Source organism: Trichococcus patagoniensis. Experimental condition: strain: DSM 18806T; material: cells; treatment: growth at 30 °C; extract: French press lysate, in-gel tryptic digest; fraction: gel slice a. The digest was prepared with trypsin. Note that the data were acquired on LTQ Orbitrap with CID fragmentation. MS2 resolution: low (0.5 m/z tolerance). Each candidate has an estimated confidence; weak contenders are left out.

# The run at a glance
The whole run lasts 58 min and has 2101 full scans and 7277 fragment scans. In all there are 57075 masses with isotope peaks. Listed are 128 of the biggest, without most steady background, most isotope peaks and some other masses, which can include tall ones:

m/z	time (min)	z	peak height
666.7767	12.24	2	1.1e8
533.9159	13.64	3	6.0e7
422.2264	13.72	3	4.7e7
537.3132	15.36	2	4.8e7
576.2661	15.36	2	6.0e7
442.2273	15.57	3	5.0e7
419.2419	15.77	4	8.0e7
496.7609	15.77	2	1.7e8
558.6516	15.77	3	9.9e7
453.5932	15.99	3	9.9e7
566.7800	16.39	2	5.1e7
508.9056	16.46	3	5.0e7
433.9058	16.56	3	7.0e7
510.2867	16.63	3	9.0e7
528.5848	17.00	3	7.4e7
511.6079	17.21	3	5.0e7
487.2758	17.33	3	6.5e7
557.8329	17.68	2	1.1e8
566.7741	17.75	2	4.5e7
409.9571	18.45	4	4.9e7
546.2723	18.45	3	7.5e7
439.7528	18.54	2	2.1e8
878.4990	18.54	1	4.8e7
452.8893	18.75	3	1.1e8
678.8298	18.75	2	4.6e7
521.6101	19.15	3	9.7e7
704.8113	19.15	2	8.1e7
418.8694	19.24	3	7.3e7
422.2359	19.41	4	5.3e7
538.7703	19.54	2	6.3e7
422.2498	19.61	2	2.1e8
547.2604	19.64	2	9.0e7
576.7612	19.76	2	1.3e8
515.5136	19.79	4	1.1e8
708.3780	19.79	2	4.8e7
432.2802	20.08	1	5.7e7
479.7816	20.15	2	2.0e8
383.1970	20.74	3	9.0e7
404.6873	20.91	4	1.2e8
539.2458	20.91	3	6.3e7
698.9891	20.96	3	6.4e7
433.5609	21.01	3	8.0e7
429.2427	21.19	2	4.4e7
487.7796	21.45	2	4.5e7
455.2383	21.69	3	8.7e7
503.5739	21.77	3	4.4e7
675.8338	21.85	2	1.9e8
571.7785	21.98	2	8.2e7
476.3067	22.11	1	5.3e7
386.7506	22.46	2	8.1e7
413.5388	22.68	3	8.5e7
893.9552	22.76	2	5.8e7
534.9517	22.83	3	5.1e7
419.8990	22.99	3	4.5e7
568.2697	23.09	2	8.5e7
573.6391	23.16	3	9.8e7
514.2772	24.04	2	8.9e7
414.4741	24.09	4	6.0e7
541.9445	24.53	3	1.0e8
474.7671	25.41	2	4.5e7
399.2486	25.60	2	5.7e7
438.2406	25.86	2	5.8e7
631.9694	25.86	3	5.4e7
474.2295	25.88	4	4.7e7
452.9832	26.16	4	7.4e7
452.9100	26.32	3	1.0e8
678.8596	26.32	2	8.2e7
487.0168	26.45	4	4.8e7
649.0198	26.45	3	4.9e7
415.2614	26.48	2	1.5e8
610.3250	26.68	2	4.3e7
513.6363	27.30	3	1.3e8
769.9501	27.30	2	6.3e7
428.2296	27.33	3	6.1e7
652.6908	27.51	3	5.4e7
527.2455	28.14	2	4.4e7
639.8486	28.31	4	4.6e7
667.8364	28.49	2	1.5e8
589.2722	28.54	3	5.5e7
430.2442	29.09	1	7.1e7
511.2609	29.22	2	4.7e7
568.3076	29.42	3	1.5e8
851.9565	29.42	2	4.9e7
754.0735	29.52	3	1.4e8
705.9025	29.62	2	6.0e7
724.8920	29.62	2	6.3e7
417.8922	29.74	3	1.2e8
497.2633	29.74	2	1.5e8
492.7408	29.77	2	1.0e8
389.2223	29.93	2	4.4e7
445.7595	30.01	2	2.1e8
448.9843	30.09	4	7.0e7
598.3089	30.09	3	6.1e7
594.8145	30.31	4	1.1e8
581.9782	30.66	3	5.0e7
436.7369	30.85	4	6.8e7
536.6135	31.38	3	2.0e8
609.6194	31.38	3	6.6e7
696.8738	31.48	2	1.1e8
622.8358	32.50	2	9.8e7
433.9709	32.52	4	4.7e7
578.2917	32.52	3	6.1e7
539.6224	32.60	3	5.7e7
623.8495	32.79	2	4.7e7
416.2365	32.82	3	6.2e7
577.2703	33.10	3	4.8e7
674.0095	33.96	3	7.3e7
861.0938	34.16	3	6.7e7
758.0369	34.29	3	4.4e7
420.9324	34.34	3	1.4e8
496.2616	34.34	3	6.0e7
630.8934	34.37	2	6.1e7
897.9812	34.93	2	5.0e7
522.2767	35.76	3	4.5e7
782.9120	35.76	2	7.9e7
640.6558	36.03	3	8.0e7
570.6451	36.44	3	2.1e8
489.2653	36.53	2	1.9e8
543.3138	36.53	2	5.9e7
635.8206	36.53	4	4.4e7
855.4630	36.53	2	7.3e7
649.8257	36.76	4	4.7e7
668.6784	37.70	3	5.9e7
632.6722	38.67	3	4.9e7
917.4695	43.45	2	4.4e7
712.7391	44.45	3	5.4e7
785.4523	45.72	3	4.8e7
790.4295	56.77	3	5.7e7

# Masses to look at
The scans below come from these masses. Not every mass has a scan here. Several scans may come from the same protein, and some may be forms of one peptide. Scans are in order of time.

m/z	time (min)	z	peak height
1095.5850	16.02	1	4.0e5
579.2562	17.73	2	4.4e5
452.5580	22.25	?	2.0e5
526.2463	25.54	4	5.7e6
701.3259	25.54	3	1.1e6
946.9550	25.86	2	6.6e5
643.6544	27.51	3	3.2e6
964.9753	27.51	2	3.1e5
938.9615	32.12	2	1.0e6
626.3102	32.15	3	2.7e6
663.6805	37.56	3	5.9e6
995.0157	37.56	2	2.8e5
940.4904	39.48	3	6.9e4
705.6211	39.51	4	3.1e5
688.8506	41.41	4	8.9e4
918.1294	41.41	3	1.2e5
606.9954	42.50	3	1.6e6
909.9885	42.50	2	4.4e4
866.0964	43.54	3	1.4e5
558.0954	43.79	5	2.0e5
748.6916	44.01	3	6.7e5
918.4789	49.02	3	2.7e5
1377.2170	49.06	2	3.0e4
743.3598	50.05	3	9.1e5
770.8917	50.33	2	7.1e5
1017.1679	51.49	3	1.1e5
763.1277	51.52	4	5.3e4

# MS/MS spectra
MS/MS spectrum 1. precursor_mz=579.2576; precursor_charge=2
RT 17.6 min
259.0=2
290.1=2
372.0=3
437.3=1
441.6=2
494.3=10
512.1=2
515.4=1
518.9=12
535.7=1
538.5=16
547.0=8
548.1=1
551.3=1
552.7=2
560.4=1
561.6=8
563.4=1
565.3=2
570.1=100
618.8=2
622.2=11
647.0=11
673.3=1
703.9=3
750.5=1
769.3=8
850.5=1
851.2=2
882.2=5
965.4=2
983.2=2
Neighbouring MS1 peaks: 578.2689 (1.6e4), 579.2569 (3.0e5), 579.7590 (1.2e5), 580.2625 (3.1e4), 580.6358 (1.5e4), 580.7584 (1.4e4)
Proposed peptide: QM[Oxidation]LM[Oxidation]GAGFDR
Reliability: 99%
Peak assignments: y2+ = 290.1, b3-NH3+ = 372.0, y8++ = 441.6, y4+ = 494.3, b4-NH3+ = 518.9, y5-H2O+ = 547.0, precursor-H2O++ = 570.1, y6+ = 622.2, y7+ = 769.3, y8+ = 882.2

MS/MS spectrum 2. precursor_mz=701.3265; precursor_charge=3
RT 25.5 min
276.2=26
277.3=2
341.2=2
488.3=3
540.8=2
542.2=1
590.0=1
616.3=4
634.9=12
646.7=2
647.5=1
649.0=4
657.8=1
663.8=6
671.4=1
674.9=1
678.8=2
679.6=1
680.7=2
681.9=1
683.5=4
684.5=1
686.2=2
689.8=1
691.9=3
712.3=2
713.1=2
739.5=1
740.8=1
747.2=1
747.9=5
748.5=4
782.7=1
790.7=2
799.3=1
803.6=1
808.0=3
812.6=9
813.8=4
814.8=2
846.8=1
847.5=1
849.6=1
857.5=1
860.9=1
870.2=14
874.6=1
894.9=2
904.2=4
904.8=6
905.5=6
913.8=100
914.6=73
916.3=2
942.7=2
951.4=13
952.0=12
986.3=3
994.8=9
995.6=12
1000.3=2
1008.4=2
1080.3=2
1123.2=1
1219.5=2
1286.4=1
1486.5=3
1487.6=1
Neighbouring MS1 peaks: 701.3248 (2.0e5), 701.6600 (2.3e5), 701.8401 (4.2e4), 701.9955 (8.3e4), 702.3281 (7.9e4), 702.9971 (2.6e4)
Proposed peptide: ISYDEAMNRFGSDKPDTR
Reliability: 99%
Peak assignments: y2+ = 276.2, y4+ = 488.3, y5+ = 616.3, y16+++ = 634.9, y17+++ = 663.8, y12++ = 712.3, y13++ = 747.9, b14++ = 808.0, y14++ = 812.6, y15++ = 870.2, b16-H2O++ = 904.8, b16++ = 913.8, y16++ = 951.4, y17++ = 994.8, b13+ = 1486.5, b13+ isotope = 1487.6

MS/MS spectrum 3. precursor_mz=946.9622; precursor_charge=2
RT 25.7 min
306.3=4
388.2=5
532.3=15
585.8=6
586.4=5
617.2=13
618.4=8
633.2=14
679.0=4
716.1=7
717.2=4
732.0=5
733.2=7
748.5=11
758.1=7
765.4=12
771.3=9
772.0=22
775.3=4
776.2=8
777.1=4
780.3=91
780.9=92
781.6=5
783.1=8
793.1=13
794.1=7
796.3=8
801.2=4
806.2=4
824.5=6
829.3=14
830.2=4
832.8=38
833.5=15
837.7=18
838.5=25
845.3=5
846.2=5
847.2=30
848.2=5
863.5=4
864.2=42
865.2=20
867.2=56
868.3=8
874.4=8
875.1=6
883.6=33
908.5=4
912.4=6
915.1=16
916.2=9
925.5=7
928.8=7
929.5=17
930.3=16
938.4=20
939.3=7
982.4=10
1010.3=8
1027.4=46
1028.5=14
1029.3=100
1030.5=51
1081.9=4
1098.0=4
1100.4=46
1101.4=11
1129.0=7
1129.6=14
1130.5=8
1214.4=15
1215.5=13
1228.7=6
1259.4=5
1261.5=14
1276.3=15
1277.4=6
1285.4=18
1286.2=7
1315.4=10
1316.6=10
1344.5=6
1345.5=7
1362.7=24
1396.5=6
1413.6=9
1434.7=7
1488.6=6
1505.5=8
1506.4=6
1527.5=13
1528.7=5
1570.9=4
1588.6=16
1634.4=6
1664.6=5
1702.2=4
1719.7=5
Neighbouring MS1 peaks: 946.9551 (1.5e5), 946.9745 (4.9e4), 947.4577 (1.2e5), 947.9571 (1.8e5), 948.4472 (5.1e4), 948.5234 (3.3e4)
Proposed peptide: AFDPM[Oxidation]TNAPSEVSAAQLK
Reliability: 99%
Peak assignments: y3+ = 388.2, y6+ = 617.2, b6+ = 679.0, y7+ = 716.1, y15-H2O++ = 771.3, b7-H2O+ = 775.3, b7-NH3+ = 776.2, b7-NH3+ isotope = 777.1, y15++ = 780.3, b7+ = 793.1, b7+ isotope = 794.1, y16++ = 837.7, y8+ = 845.3, b8-H2O+ = 846.2, b8-NH3+ = 847.2, b8-NH3+ isotope = 848.2, b8+ = 864.2, b8+ isotope = 865.2, y10+ = 1029.3, y10+ isotope = 1030.5, y11+ = 1100.4, y11+ isotope = 1101.4, y12+ = 1214.4, y12+ isotope = 1215.5, b12-NH3+ = 1259.4, b12+ = 1276.3, b12+ isotope = 1277.4, y13+ = 1315.4, b13-H2O+ = 1345.5, b15-NH3+ = 1488.6, b15+ = 1505.5, b15+ isotope = 1506.4

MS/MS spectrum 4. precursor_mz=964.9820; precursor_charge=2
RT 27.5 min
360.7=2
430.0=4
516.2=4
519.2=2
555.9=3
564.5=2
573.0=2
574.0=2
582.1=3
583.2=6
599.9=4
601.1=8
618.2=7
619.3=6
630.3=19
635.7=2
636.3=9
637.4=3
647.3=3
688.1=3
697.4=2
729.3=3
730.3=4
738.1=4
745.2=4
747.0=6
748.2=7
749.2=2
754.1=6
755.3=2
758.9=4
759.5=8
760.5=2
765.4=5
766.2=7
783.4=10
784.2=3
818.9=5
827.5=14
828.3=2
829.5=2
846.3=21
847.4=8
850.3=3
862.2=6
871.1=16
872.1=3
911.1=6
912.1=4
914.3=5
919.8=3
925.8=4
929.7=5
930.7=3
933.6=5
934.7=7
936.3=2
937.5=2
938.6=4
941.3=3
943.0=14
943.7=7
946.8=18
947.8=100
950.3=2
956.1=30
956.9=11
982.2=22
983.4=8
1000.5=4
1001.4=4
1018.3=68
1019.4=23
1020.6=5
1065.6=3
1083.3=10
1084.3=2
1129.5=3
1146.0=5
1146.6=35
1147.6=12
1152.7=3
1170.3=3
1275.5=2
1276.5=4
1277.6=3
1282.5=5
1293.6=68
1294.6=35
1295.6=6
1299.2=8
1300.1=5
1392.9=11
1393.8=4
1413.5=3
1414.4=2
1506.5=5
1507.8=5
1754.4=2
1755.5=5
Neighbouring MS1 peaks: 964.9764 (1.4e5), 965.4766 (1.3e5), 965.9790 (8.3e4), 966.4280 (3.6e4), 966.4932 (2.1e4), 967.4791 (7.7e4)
Proposed peptide: TSSFNVFKATSENGGQVR
Reliability: 99%
Peak assignments: y5+ = 516.2, b5-H2O+ = 519.2, b6-H2O+ = 618.2, y6+ = 630.3, b6+ = 636.3, b6+ isotope = 637.4, y7+ = 759.5, y7+ isotope = 760.5, b7-H2O+ = 765.4, b7-NH3+ = 766.2, b7+ = 783.4, b7+ isotope = 784.2, y15++ = 827.5, y8+ = 846.3, y8+ isotope = 847.4, y16++ = 871.1, y9+ = 947.8, precursor-H2O++ = 956.1, b9+ = 982.2, b9+ isotope = 983.4, y10-H2O+ = 1000.5, y10+ = 1018.3, y10+ isotope = 1019.4, b10-H2O+ = 1065.6, b10+ = 1083.3, b10+ isotope = 1084.3, y11-NH3+ = 1129.5, y11+ = 1146.6, y11+ isotope = 1147.6, y12-H2O+ = 1275.5, y12-NH3+ = 1276.5, y12-NH3+ isotope = 1277.6, b12-NH3+ = 1282.5, y12+ = 1293.6, y12+ isotope = 1294.6, y13+ = 1392.9, y13+ isotope = 1393.8, b13+ = 1413.5, b13+ isotope = 1414.4

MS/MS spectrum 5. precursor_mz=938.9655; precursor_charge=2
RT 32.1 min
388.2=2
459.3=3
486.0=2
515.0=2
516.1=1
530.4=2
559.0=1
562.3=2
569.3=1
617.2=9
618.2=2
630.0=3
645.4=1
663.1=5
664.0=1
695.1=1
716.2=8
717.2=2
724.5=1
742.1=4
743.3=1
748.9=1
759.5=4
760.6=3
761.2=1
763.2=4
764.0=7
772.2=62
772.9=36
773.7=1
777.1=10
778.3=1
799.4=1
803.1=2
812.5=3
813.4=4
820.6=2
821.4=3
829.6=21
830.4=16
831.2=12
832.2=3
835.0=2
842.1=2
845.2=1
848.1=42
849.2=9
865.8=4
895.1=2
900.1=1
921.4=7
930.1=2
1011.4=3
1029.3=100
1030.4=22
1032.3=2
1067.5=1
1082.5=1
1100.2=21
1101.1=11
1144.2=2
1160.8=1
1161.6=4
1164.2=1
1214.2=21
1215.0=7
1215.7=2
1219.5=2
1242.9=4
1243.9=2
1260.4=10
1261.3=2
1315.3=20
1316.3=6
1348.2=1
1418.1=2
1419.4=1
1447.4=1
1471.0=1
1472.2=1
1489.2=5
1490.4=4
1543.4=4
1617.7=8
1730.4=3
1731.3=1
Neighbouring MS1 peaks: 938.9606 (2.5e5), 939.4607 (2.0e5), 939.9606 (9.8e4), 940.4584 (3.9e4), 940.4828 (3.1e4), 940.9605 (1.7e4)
Against scan 3, this peptide measures about 15.99 Da lighter. Recurring here: scan 3's y3+, y6+, y7+, y10+, y11+, y12+ and y13+. Moved by the same mass, divided by the ion's charge: that scan's b6+ to 663.1, b7+ to 777.1, b8+ to 848.1, b12+ to 1260.4, y15++ to 772.2.
Proposed peptide: AFDPMTNAPSEVSAAQLK
Reliability: 99%
Peak assignments: y3+ = 388.2, y4+ = 459.3, y10++ = 515.0, y6+ = 617.2, y6+ isotope = 618.2, b6+ = 663.1, b6+ isotope = 664.0, y7+ = 716.2, y7+ isotope = 717.2, y15-H2O++ = 763.2, y15++ = 772.2, b7+ = 777.1, b7+ isotope = 778.3, y16++ = 829.6, b8+ = 848.1, b8+ isotope = 849.2, y10-H2O+ = 1011.4, y10+ = 1029.3, y10+ isotope = 1030.4, y11+ = 1100.2, y11+ isotope = 1101.1, y12+ = 1214.2, y12+ isotope = 1215.0, b12+ = 1260.4, b12+ isotope = 1261.3, y13+ = 1315.3, y13+ isotope = 1316.3, y15+ = 1543.4, b16+ = 1617.7, b17+ = 1730.4, b17+ isotope = 1731.3

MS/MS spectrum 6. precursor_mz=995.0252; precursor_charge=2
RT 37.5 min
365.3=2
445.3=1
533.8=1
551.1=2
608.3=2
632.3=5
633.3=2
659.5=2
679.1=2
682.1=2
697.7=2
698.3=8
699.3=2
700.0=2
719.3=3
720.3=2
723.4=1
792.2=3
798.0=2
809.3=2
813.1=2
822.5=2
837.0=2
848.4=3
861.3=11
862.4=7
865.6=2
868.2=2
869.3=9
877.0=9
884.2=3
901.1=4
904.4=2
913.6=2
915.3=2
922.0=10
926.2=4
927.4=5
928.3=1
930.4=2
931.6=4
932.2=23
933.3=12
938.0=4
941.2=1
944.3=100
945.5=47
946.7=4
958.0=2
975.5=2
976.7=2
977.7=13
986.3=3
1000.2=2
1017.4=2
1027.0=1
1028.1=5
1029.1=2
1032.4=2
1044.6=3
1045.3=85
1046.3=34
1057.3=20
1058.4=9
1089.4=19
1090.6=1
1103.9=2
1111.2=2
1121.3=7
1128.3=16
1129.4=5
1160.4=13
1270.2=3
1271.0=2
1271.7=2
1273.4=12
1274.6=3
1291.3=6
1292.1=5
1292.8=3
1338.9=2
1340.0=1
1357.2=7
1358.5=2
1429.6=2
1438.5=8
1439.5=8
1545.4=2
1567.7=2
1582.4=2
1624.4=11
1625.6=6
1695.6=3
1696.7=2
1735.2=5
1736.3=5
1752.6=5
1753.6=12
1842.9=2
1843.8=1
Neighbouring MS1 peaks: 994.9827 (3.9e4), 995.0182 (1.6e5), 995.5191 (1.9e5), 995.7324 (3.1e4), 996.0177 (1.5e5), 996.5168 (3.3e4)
Proposed peptide: VHQGEFYALPQSPQLFK
Reliability: 99%
Peak assignments: y5+ = 632.3, y5+ isotope = 633.3, y6+ = 719.3, b7+ = 861.3, b7+ isotope = 862.4, y15++ = 877.0, b8-NH3+ = 915.3, b16++ = 922.0, y8-H2O+ = 926.2, b8+ = 932.2, b8+ isotope = 933.3, y8+ = 944.3, y8+ isotope = 945.5, a9+ = 1017.4, b9+ = 1045.3, b9+ isotope = 1046.3, y9+ = 1057.3, y9+ isotope = 1058.4, y10+ = 1128.3, y10+ isotope = 1129.4, b11+ = 1270.2, b11+ isotope = 1271.0, y11-H2O+ = 1273.4, b12+ = 1357.2, y12+ = 1438.5, y12+ isotope = 1439.5, y13+ = 1567.7, y14+ = 1624.4, y14+ isotope = 1625.6, b15+ = 1695.6, b15+ isotope = 1696.7, y15+ = 1752.6, b16+ = 1842.9, b16+ isotope = 1843.8

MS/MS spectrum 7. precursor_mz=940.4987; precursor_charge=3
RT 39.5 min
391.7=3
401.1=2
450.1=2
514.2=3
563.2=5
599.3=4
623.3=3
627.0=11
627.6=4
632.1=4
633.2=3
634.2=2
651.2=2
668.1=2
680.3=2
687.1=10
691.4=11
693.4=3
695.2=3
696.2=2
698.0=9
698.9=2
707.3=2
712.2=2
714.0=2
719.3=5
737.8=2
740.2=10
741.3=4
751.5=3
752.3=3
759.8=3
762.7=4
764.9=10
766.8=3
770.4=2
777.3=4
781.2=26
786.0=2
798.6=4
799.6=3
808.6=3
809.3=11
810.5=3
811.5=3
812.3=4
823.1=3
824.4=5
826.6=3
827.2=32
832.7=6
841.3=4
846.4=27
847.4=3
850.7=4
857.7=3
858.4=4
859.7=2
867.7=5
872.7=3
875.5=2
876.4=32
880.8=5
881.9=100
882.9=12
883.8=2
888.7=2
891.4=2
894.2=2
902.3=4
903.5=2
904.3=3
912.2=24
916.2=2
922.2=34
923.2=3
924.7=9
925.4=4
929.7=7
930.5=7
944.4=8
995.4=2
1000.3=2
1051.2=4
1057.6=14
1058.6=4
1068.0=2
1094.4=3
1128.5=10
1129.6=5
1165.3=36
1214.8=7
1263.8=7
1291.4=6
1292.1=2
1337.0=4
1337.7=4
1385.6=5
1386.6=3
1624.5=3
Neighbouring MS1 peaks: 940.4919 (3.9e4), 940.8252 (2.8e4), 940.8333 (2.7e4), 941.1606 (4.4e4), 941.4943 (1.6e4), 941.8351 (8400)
Relative to scan 6, this peptide measures about 830.44 Da heavier. Shared peaks include scan 6's y6+, y8+, y9+ and y10+.
Proposed peptide: DYIVPSRVHQGEFYALPQSPQLFK
Reliability: 99%
Peak assignments: b11++ = 627.0, b12++ = 691.4, y6+ = 719.3, b13++ = 764.9, b14++ = 846.4, b15++ = 881.9, b8-H2O+ = 912.2, b8+ = 930.5, y8+ = 944.4, y9+ = 1057.6, y9+ isotope = 1058.6, y10+ = 1128.5, y10+ isotope = 1129.6, y20++ = 1165.3

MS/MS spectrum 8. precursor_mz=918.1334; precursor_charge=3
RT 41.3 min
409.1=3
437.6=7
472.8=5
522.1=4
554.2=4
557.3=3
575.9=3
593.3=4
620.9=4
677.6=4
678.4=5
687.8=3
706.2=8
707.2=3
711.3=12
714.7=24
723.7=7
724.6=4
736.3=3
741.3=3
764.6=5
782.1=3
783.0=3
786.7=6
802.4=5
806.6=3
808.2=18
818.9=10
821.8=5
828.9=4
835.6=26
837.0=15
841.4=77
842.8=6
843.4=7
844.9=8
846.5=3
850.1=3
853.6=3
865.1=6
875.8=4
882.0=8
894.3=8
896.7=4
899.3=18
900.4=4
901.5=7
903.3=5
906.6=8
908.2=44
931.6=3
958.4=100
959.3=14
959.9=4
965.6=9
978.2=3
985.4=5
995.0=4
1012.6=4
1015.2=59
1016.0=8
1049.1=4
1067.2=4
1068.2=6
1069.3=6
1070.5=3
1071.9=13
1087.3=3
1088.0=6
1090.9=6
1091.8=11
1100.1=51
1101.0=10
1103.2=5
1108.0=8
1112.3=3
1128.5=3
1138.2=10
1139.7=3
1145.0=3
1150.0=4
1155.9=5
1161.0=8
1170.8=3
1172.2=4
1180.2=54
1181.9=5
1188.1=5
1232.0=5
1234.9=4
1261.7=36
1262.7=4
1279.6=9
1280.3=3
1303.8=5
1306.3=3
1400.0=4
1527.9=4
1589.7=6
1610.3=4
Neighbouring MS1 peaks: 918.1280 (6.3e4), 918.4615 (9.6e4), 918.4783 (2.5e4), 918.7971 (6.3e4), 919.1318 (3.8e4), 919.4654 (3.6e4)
Proposed peptide: TEYC[Carbamidomethyl]GLLTEASVGQTVVANGWVNKR
Reliability: 99%
Peak assignments: b4+ = 554.2, y13++ or y20+++ = 714.7, y14++ = 764.6, y15++ = 808.2, y23+++ = 841.4, y16++ = 843.4, y17-H2O++ or y17-NH3++ = 899.3, y17++ = 908.2, y18++ = 958.4, y19++ = 1015.2, y20++ = 1071.9, y21++ = 1100.1, y22++ = 1180.2, y23++ = 1261.7, y14+ = 1527.9

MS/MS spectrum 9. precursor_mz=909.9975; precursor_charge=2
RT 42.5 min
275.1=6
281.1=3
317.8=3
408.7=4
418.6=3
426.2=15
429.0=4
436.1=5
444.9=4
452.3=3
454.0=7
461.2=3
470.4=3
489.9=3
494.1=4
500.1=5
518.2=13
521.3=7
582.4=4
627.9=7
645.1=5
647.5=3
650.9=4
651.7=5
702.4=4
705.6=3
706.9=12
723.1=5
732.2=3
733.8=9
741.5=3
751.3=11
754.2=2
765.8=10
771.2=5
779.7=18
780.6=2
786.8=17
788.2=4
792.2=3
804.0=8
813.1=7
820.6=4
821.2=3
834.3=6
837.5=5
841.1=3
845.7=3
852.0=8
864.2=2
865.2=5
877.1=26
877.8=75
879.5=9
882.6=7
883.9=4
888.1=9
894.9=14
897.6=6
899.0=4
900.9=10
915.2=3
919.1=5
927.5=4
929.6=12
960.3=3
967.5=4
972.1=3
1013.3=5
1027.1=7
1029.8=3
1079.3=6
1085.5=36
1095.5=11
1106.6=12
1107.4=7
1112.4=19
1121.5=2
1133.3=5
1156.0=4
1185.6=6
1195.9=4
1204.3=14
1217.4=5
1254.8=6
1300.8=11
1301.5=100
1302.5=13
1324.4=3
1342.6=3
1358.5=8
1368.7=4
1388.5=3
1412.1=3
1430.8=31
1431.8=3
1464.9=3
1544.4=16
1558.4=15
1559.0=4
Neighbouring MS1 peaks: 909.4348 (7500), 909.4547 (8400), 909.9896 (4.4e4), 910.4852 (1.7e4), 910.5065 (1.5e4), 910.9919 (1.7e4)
Proposed peptide: LM[Oxidation]GAEPGDLLVFVADKK
Reliability: 99%
Peak assignments: y2+ = 275.1, b3+ = 317.8, y4+ = 461.2, b5-H2O+ = 500.1, b5+ = 518.2, y14++ = 751.3, y15++ = 779.7, precursor-H2O++ = 900.9, b10+ = 1013.3, b11+ = 1112.4, y11+ = 1204.3, y12+ = 1301.5, y12+ isotope = 1302.5, b13+ = 1358.5, y13+ = 1430.8, y13+ isotope = 1431.8, b15+ = 1544.4, y15+ = 1558.4

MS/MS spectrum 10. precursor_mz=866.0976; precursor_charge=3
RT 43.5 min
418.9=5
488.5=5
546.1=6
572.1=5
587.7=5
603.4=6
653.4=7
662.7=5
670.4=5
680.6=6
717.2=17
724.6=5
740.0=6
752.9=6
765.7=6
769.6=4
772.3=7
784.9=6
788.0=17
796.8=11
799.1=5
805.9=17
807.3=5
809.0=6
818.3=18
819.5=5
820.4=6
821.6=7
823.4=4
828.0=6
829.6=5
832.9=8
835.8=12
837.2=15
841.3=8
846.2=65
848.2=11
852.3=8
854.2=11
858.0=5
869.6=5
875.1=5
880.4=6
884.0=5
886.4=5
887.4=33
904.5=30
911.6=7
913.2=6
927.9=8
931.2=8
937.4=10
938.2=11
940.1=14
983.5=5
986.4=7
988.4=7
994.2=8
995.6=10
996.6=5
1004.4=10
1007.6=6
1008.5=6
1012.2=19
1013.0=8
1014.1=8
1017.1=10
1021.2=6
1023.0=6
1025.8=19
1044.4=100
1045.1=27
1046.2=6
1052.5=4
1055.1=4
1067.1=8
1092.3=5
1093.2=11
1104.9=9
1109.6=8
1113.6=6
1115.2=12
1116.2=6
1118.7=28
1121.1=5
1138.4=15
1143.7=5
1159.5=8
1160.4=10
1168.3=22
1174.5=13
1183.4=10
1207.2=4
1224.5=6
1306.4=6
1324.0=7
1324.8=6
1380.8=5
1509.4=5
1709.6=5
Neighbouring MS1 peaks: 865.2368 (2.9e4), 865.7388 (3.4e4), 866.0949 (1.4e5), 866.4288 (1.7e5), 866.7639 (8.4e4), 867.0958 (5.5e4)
Against scan 8, the neutral mass is about 156.11 Da lighter. Shifted by that mass, divided by the ion's charge: that scan's y18++ to 880.4 (y17++ here), y19++ to 937.4 (y18++ here), y23++ to 1183.4 (y22++ here).
Proposed peptide: TEYC[Carbamidomethyl]GLLTEASVGQTVVANGWVNK
Reliability: 99%
Peak assignments: y4+ = 546.1, b12++ = 662.7, y6+ = 717.2, b15-H2O++ = 796.8, b15++ = 805.9, b7+ = 837.2, b16-H2O++ = 846.2, y17++ = 880.4, y8+ = 887.4, b18-H2O++ = 931.2, y18++ = 937.4, b8+ = 938.2, y9+ = 986.4, b19-H2O++ = 988.4, b20-H2O++ = 1017.1, b20++ = 1025.8, b21++ = 1118.7, b10+ = 1138.4, b22-H2O++ = 1159.5, b22++ = 1168.3, y22-H2O++ = 1174.5, y22++ = 1183.4, b16+ = 1709.6

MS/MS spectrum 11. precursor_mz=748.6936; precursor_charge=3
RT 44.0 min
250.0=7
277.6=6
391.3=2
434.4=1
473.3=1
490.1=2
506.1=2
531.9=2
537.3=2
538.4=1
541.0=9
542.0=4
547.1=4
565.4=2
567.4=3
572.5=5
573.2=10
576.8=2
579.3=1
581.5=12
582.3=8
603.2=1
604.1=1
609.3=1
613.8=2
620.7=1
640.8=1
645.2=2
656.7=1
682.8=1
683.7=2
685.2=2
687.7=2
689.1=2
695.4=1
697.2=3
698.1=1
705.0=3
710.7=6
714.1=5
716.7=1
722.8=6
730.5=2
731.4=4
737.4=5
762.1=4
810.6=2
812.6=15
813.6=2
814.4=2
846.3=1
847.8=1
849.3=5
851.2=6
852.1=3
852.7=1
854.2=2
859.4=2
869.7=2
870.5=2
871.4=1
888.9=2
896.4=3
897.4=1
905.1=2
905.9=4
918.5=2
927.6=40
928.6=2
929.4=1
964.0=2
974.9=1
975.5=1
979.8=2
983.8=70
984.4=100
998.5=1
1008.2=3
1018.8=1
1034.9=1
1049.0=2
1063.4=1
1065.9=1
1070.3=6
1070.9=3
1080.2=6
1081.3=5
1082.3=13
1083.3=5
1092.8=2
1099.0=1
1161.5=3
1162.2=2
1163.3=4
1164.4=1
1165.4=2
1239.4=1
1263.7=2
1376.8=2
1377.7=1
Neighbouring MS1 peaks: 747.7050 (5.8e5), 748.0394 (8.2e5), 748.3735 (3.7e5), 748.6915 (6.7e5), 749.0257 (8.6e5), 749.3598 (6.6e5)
Proposed peptide: NYLDDLHFM[Oxidation]DIETPYLTK
Reliability: 99%
Peak assignments: a2+ = 250.0, b11++ = 697.2, y13++ or b13++ = 812.6, y7+ = 851.2, y7+ isotope = 852.1, y14++ = 869.7, y15++ = 927.6, y16++ = 984.4

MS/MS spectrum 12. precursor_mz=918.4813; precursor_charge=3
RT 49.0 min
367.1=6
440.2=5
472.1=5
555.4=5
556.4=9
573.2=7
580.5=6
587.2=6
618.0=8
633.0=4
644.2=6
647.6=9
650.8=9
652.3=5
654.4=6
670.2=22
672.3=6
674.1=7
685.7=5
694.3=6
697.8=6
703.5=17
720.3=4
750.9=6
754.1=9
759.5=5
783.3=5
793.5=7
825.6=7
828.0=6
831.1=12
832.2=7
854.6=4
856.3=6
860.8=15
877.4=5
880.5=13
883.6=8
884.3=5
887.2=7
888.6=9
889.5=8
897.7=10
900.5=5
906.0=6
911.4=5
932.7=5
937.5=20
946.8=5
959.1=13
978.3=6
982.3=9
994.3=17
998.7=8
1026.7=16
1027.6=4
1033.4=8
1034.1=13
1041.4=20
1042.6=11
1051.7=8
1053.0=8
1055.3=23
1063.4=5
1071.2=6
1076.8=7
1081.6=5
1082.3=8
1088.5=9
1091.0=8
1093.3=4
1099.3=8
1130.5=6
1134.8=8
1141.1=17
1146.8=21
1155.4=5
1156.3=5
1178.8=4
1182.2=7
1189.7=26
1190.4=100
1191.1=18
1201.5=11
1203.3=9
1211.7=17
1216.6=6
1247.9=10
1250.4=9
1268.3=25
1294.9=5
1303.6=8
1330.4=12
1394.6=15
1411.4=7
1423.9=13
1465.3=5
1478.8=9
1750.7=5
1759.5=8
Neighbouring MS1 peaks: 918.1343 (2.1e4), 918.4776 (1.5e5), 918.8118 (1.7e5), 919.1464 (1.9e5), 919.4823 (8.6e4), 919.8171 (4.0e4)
Proposed peptide: EANQINPNIGTGTIEIEAESVEILAK
Reliability: 99%
Peak assignments: b5+ or y5-NH3+ = 556.4, y5+ = 573.2, b6+ = 670.2, y6+ = 672.3, b14-H2O++ = 703.5, y7+ = 759.5, y17++ = 880.5, y8+ = 888.6, b17++ = 897.7, b9+ = 994.3, b20++ = 1041.4, y10+ = 1088.5, y21++ = 1099.3, b22++ = 1155.4, y11+ = 1201.5, y24-H2O++ or b24++ = 1268.3, y12+ = 1330.4

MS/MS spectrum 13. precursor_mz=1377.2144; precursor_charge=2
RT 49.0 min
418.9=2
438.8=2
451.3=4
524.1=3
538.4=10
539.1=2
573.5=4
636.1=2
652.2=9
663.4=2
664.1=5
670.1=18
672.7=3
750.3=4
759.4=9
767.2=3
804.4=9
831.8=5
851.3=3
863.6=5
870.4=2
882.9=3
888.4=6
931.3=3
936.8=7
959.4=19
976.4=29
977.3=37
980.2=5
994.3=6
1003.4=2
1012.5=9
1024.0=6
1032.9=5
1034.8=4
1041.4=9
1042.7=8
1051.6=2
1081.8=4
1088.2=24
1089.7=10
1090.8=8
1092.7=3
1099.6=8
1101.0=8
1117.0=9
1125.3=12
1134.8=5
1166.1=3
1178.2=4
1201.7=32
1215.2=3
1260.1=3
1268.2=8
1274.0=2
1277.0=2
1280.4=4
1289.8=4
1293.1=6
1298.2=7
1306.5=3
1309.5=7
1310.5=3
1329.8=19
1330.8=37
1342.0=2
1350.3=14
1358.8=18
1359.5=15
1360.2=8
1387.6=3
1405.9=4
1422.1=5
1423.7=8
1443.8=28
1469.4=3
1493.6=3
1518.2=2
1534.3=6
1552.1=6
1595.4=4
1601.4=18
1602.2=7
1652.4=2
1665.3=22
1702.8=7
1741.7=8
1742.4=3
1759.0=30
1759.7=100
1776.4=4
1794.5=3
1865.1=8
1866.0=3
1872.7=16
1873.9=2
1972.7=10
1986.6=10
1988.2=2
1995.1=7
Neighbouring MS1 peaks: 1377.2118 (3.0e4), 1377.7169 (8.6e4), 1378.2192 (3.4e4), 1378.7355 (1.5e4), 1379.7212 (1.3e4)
Same neutral mass as scan 12, in a different charge state and at about the same time. The peaks in common include scan 12's b6+, b9+, y7+, y8+, y10+, y11+, y12+ and y21++.
Proposed peptide: EANQINPNIGTGTIEIEAESVEILAK
Reliability: 99%
Peak assignments: b5-NH3+ = 539.1, b6-H2O+ = 652.2, b6+ = 670.1, y7+ = 759.4, b7+ = 767.2, y8+ = 888.4, y18++ = 936.8, y9+ = 959.4, b9-H2O+ = 976.4, b9-NH3+ = 977.3, b9+ = 994.3, y20++ = 1042.7, y10+ = 1088.2, y21++ = 1099.6, y11+ = 1201.7, y24-H2O++ = 1268.2, y24++ = 1277.0, y12+ = 1330.8, b14+ = 1423.7, y13+ = 1443.8, y15+ = 1601.4, y16+ = 1702.8, y17-H2O+ = 1741.7, y17+ = 1759.7, b17+ = 1794.5, y18+ = 1872.7, y19+ = 1986.6

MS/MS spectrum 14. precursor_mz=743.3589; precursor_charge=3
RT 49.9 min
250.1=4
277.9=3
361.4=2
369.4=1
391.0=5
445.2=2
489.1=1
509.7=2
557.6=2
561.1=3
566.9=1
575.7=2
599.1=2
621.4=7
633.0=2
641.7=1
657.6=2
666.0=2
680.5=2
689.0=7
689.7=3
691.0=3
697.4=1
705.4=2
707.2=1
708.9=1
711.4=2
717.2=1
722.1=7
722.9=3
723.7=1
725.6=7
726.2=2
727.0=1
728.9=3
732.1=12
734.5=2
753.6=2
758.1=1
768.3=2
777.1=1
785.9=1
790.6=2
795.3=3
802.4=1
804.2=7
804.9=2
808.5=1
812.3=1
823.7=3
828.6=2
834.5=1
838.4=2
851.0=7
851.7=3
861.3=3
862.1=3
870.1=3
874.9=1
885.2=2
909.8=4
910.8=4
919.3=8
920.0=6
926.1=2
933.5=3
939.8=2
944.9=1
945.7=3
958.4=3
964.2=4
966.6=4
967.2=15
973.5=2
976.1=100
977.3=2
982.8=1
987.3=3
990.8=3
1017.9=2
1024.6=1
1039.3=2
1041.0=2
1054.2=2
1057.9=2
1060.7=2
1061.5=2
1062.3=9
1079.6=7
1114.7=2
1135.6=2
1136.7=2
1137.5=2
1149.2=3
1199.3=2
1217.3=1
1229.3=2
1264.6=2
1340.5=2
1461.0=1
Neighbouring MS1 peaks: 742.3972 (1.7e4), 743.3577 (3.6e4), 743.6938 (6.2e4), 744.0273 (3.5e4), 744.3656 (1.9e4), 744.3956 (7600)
Proposed peptide: NYLDDLHFMDIETPYLTK
Reliability: 99%
Peak assignments: a2+ = 250.1, b2+ = 277.9, b3+ = 391.0, b8++ = 509.7, y6+ = 722.1, y15++ = 919.3, y8+ = 964.2, y16-H2O++ or y16-NH3++ = 967.2, y16++ = 976.1, b16++ = 990.8, y9-NH3+ = 1062.3, y9+ = 1079.6, b9+ = 1149.2

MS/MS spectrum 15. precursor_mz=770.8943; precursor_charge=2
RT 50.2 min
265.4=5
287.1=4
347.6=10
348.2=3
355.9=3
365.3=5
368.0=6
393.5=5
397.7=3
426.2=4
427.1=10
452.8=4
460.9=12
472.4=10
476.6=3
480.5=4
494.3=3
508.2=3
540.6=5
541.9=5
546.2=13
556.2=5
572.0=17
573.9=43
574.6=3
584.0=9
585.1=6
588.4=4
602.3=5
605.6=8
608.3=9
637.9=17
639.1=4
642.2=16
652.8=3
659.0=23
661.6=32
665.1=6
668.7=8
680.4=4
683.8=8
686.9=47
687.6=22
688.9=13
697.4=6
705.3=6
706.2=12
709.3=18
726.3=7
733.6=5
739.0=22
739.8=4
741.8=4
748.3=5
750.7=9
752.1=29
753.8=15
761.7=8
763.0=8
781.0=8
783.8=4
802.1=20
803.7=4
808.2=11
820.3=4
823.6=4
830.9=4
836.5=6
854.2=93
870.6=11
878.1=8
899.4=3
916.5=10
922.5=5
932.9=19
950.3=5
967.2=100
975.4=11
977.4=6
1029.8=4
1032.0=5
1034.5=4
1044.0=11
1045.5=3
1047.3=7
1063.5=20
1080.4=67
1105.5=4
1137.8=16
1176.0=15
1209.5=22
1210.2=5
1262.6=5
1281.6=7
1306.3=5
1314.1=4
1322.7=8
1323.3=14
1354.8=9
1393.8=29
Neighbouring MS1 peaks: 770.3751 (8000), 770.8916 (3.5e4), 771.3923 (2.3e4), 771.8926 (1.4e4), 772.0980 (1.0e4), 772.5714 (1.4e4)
Proposed peptide: FALELIDMNEFAK
Reliability: 99%
Peak assignments: b4+ = 460.9, y4+ = 494.3, y9++ = 540.6, a5+ = 546.2, b5-H2O+ = 556.2, b5+ = 573.9, y5+ = 608.3, y11++ = 661.6, y6+ = 739.0, y6+ isotope = 739.8, precursor-H2O++ = 761.7, y7+ = 854.2, y8-NH3+ = 950.3, y8+ = 967.2, b9+ = 1047.3, y9+ = 1080.4, y10+ = 1209.5, y11+ = 1322.7, b11+ = 1323.3, y12+ = 1393.8

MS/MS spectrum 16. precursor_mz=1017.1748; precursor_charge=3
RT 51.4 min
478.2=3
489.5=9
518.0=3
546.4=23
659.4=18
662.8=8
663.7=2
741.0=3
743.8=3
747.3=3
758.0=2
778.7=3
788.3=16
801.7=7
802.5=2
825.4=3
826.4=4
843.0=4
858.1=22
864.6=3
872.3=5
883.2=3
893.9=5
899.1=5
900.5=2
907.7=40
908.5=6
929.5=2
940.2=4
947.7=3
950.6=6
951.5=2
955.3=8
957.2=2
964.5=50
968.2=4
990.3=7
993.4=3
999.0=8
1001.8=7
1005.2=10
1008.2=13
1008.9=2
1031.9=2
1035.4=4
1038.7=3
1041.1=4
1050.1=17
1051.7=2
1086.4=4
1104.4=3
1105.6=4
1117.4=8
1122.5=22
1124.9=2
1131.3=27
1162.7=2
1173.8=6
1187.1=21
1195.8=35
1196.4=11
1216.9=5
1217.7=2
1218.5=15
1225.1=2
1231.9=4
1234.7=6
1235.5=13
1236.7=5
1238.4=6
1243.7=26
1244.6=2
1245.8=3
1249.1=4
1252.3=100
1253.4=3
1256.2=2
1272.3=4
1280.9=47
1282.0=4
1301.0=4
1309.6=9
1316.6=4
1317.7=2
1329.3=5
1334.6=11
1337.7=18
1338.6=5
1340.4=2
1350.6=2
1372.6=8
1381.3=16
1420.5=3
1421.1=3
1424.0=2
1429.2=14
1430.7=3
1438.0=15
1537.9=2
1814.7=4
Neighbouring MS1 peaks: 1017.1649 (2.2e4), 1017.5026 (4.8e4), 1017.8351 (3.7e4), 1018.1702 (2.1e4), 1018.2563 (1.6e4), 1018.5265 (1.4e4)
Proposed peptide: LADHPEEVYAQAYDIVLNGYEIGGGSLR
Reliability: 98%
Peak assignments: y7+ = 659.4, y8+ = 788.3, b14++ = 801.7, b15++ = 858.1, b16++ = 907.7, b17++ = 964.5, y10-H2O+ = 990.3, y10+ = 1008.2, b19++ = 1050.1, y11-H2O+ = 1104.4, y11+ = 1122.5, b20++ = 1131.3, b21-H2O++ = 1187.1, b21++ = 1195.8, y12-NH3+ = 1218.5, y12+ = 1235.5, b22-H2O++ = 1243.7, b22++ = 1252.3, b23++ = 1280.9, b24++ = 1309.6, y13-H2O+ = 1316.6, y13-H2O+ isotope = 1317.7, y13+ = 1334.6, b26-H2O++ = 1372.6, b26++ = 1381.3, b27-H2O++ = 1429.2, b27++ = 1438.0, b16+ = 1814.7

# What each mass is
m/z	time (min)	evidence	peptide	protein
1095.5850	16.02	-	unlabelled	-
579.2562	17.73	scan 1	QM[Oxidation]LM[Oxidation]GAGFDR	aspS
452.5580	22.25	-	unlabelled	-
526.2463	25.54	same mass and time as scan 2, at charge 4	ISYDEAMNRFGSDKPDTR	aspS
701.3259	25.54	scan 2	ISYDEAMNRFGSDKPDTR	aspS
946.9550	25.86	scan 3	AFDPM[Oxidation]TNAPSEVSAAQLK	aspS
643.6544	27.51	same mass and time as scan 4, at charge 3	TSSFNVFKATSENGGQVR	aspS
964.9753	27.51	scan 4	TSSFNVFKATSENGGQVR	aspS
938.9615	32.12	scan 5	AFDPMTNAPSEVSAAQLK	aspS
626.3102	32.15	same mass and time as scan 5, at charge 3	AFDPMTNAPSEVSAAQLK	aspS
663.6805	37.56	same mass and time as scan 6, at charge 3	VHQGEFYALPQSPQLFK	aspS
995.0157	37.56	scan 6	VHQGEFYALPQSPQLFK	aspS
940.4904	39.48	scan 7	DYIVPSRVHQGEFYALPQSPQLFK	aspS
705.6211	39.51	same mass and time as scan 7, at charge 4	DYIVPSRVHQGEFYALPQSPQLFK	aspS
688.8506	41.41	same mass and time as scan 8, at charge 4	TEYC[Carbamidomethyl]GLLTEASVGQTVVANGWVNKR	aspS
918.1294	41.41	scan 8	TEYC[Carbamidomethyl]GLLTEASVGQTVVANGWVNKR	aspS
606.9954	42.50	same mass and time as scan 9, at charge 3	LM[Oxidation]GAEPGDLLVFVADKK	aspS
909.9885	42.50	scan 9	LM[Oxidation]GAEPGDLLVFVADKK	aspS
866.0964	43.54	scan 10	TEYC[Carbamidomethyl]GLLTEASVGQTVVANGWVNK	aspS
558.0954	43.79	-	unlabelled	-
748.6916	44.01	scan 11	NYLDDLHFM[Oxidation]DIETPYLTK	aspS
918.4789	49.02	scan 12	EANQINPNIGTGTIEIEAESVEILAK	aspS
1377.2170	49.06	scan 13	EANQINPNIGTGTIEIEAESVEILAK	aspS
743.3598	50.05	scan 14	NYLDDLHFMDIETPYLTK	aspS
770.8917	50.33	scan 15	FALELIDMNEFAK	aspS
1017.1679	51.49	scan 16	LADHPEEVYAQAYDIVLNGYEIGGGSLR	aspS
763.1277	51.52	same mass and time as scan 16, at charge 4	LADHPEEVYAQAYDIVLNGYEIGGGSLR	aspS

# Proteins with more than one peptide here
- Scans 1, 2, 3, 4, 5, 6, 7, 8, 9, 10, 11, 12, 13, 14, 15 and 16: 13 peptides of Aspartate--tRNA ligase (aspS, A0A2T5IKC0). These scans cover residues 5-29, 82-107, 155-172, 180-213, 276-324, 383-399, 463-490 and 561-578 of its 588 residues.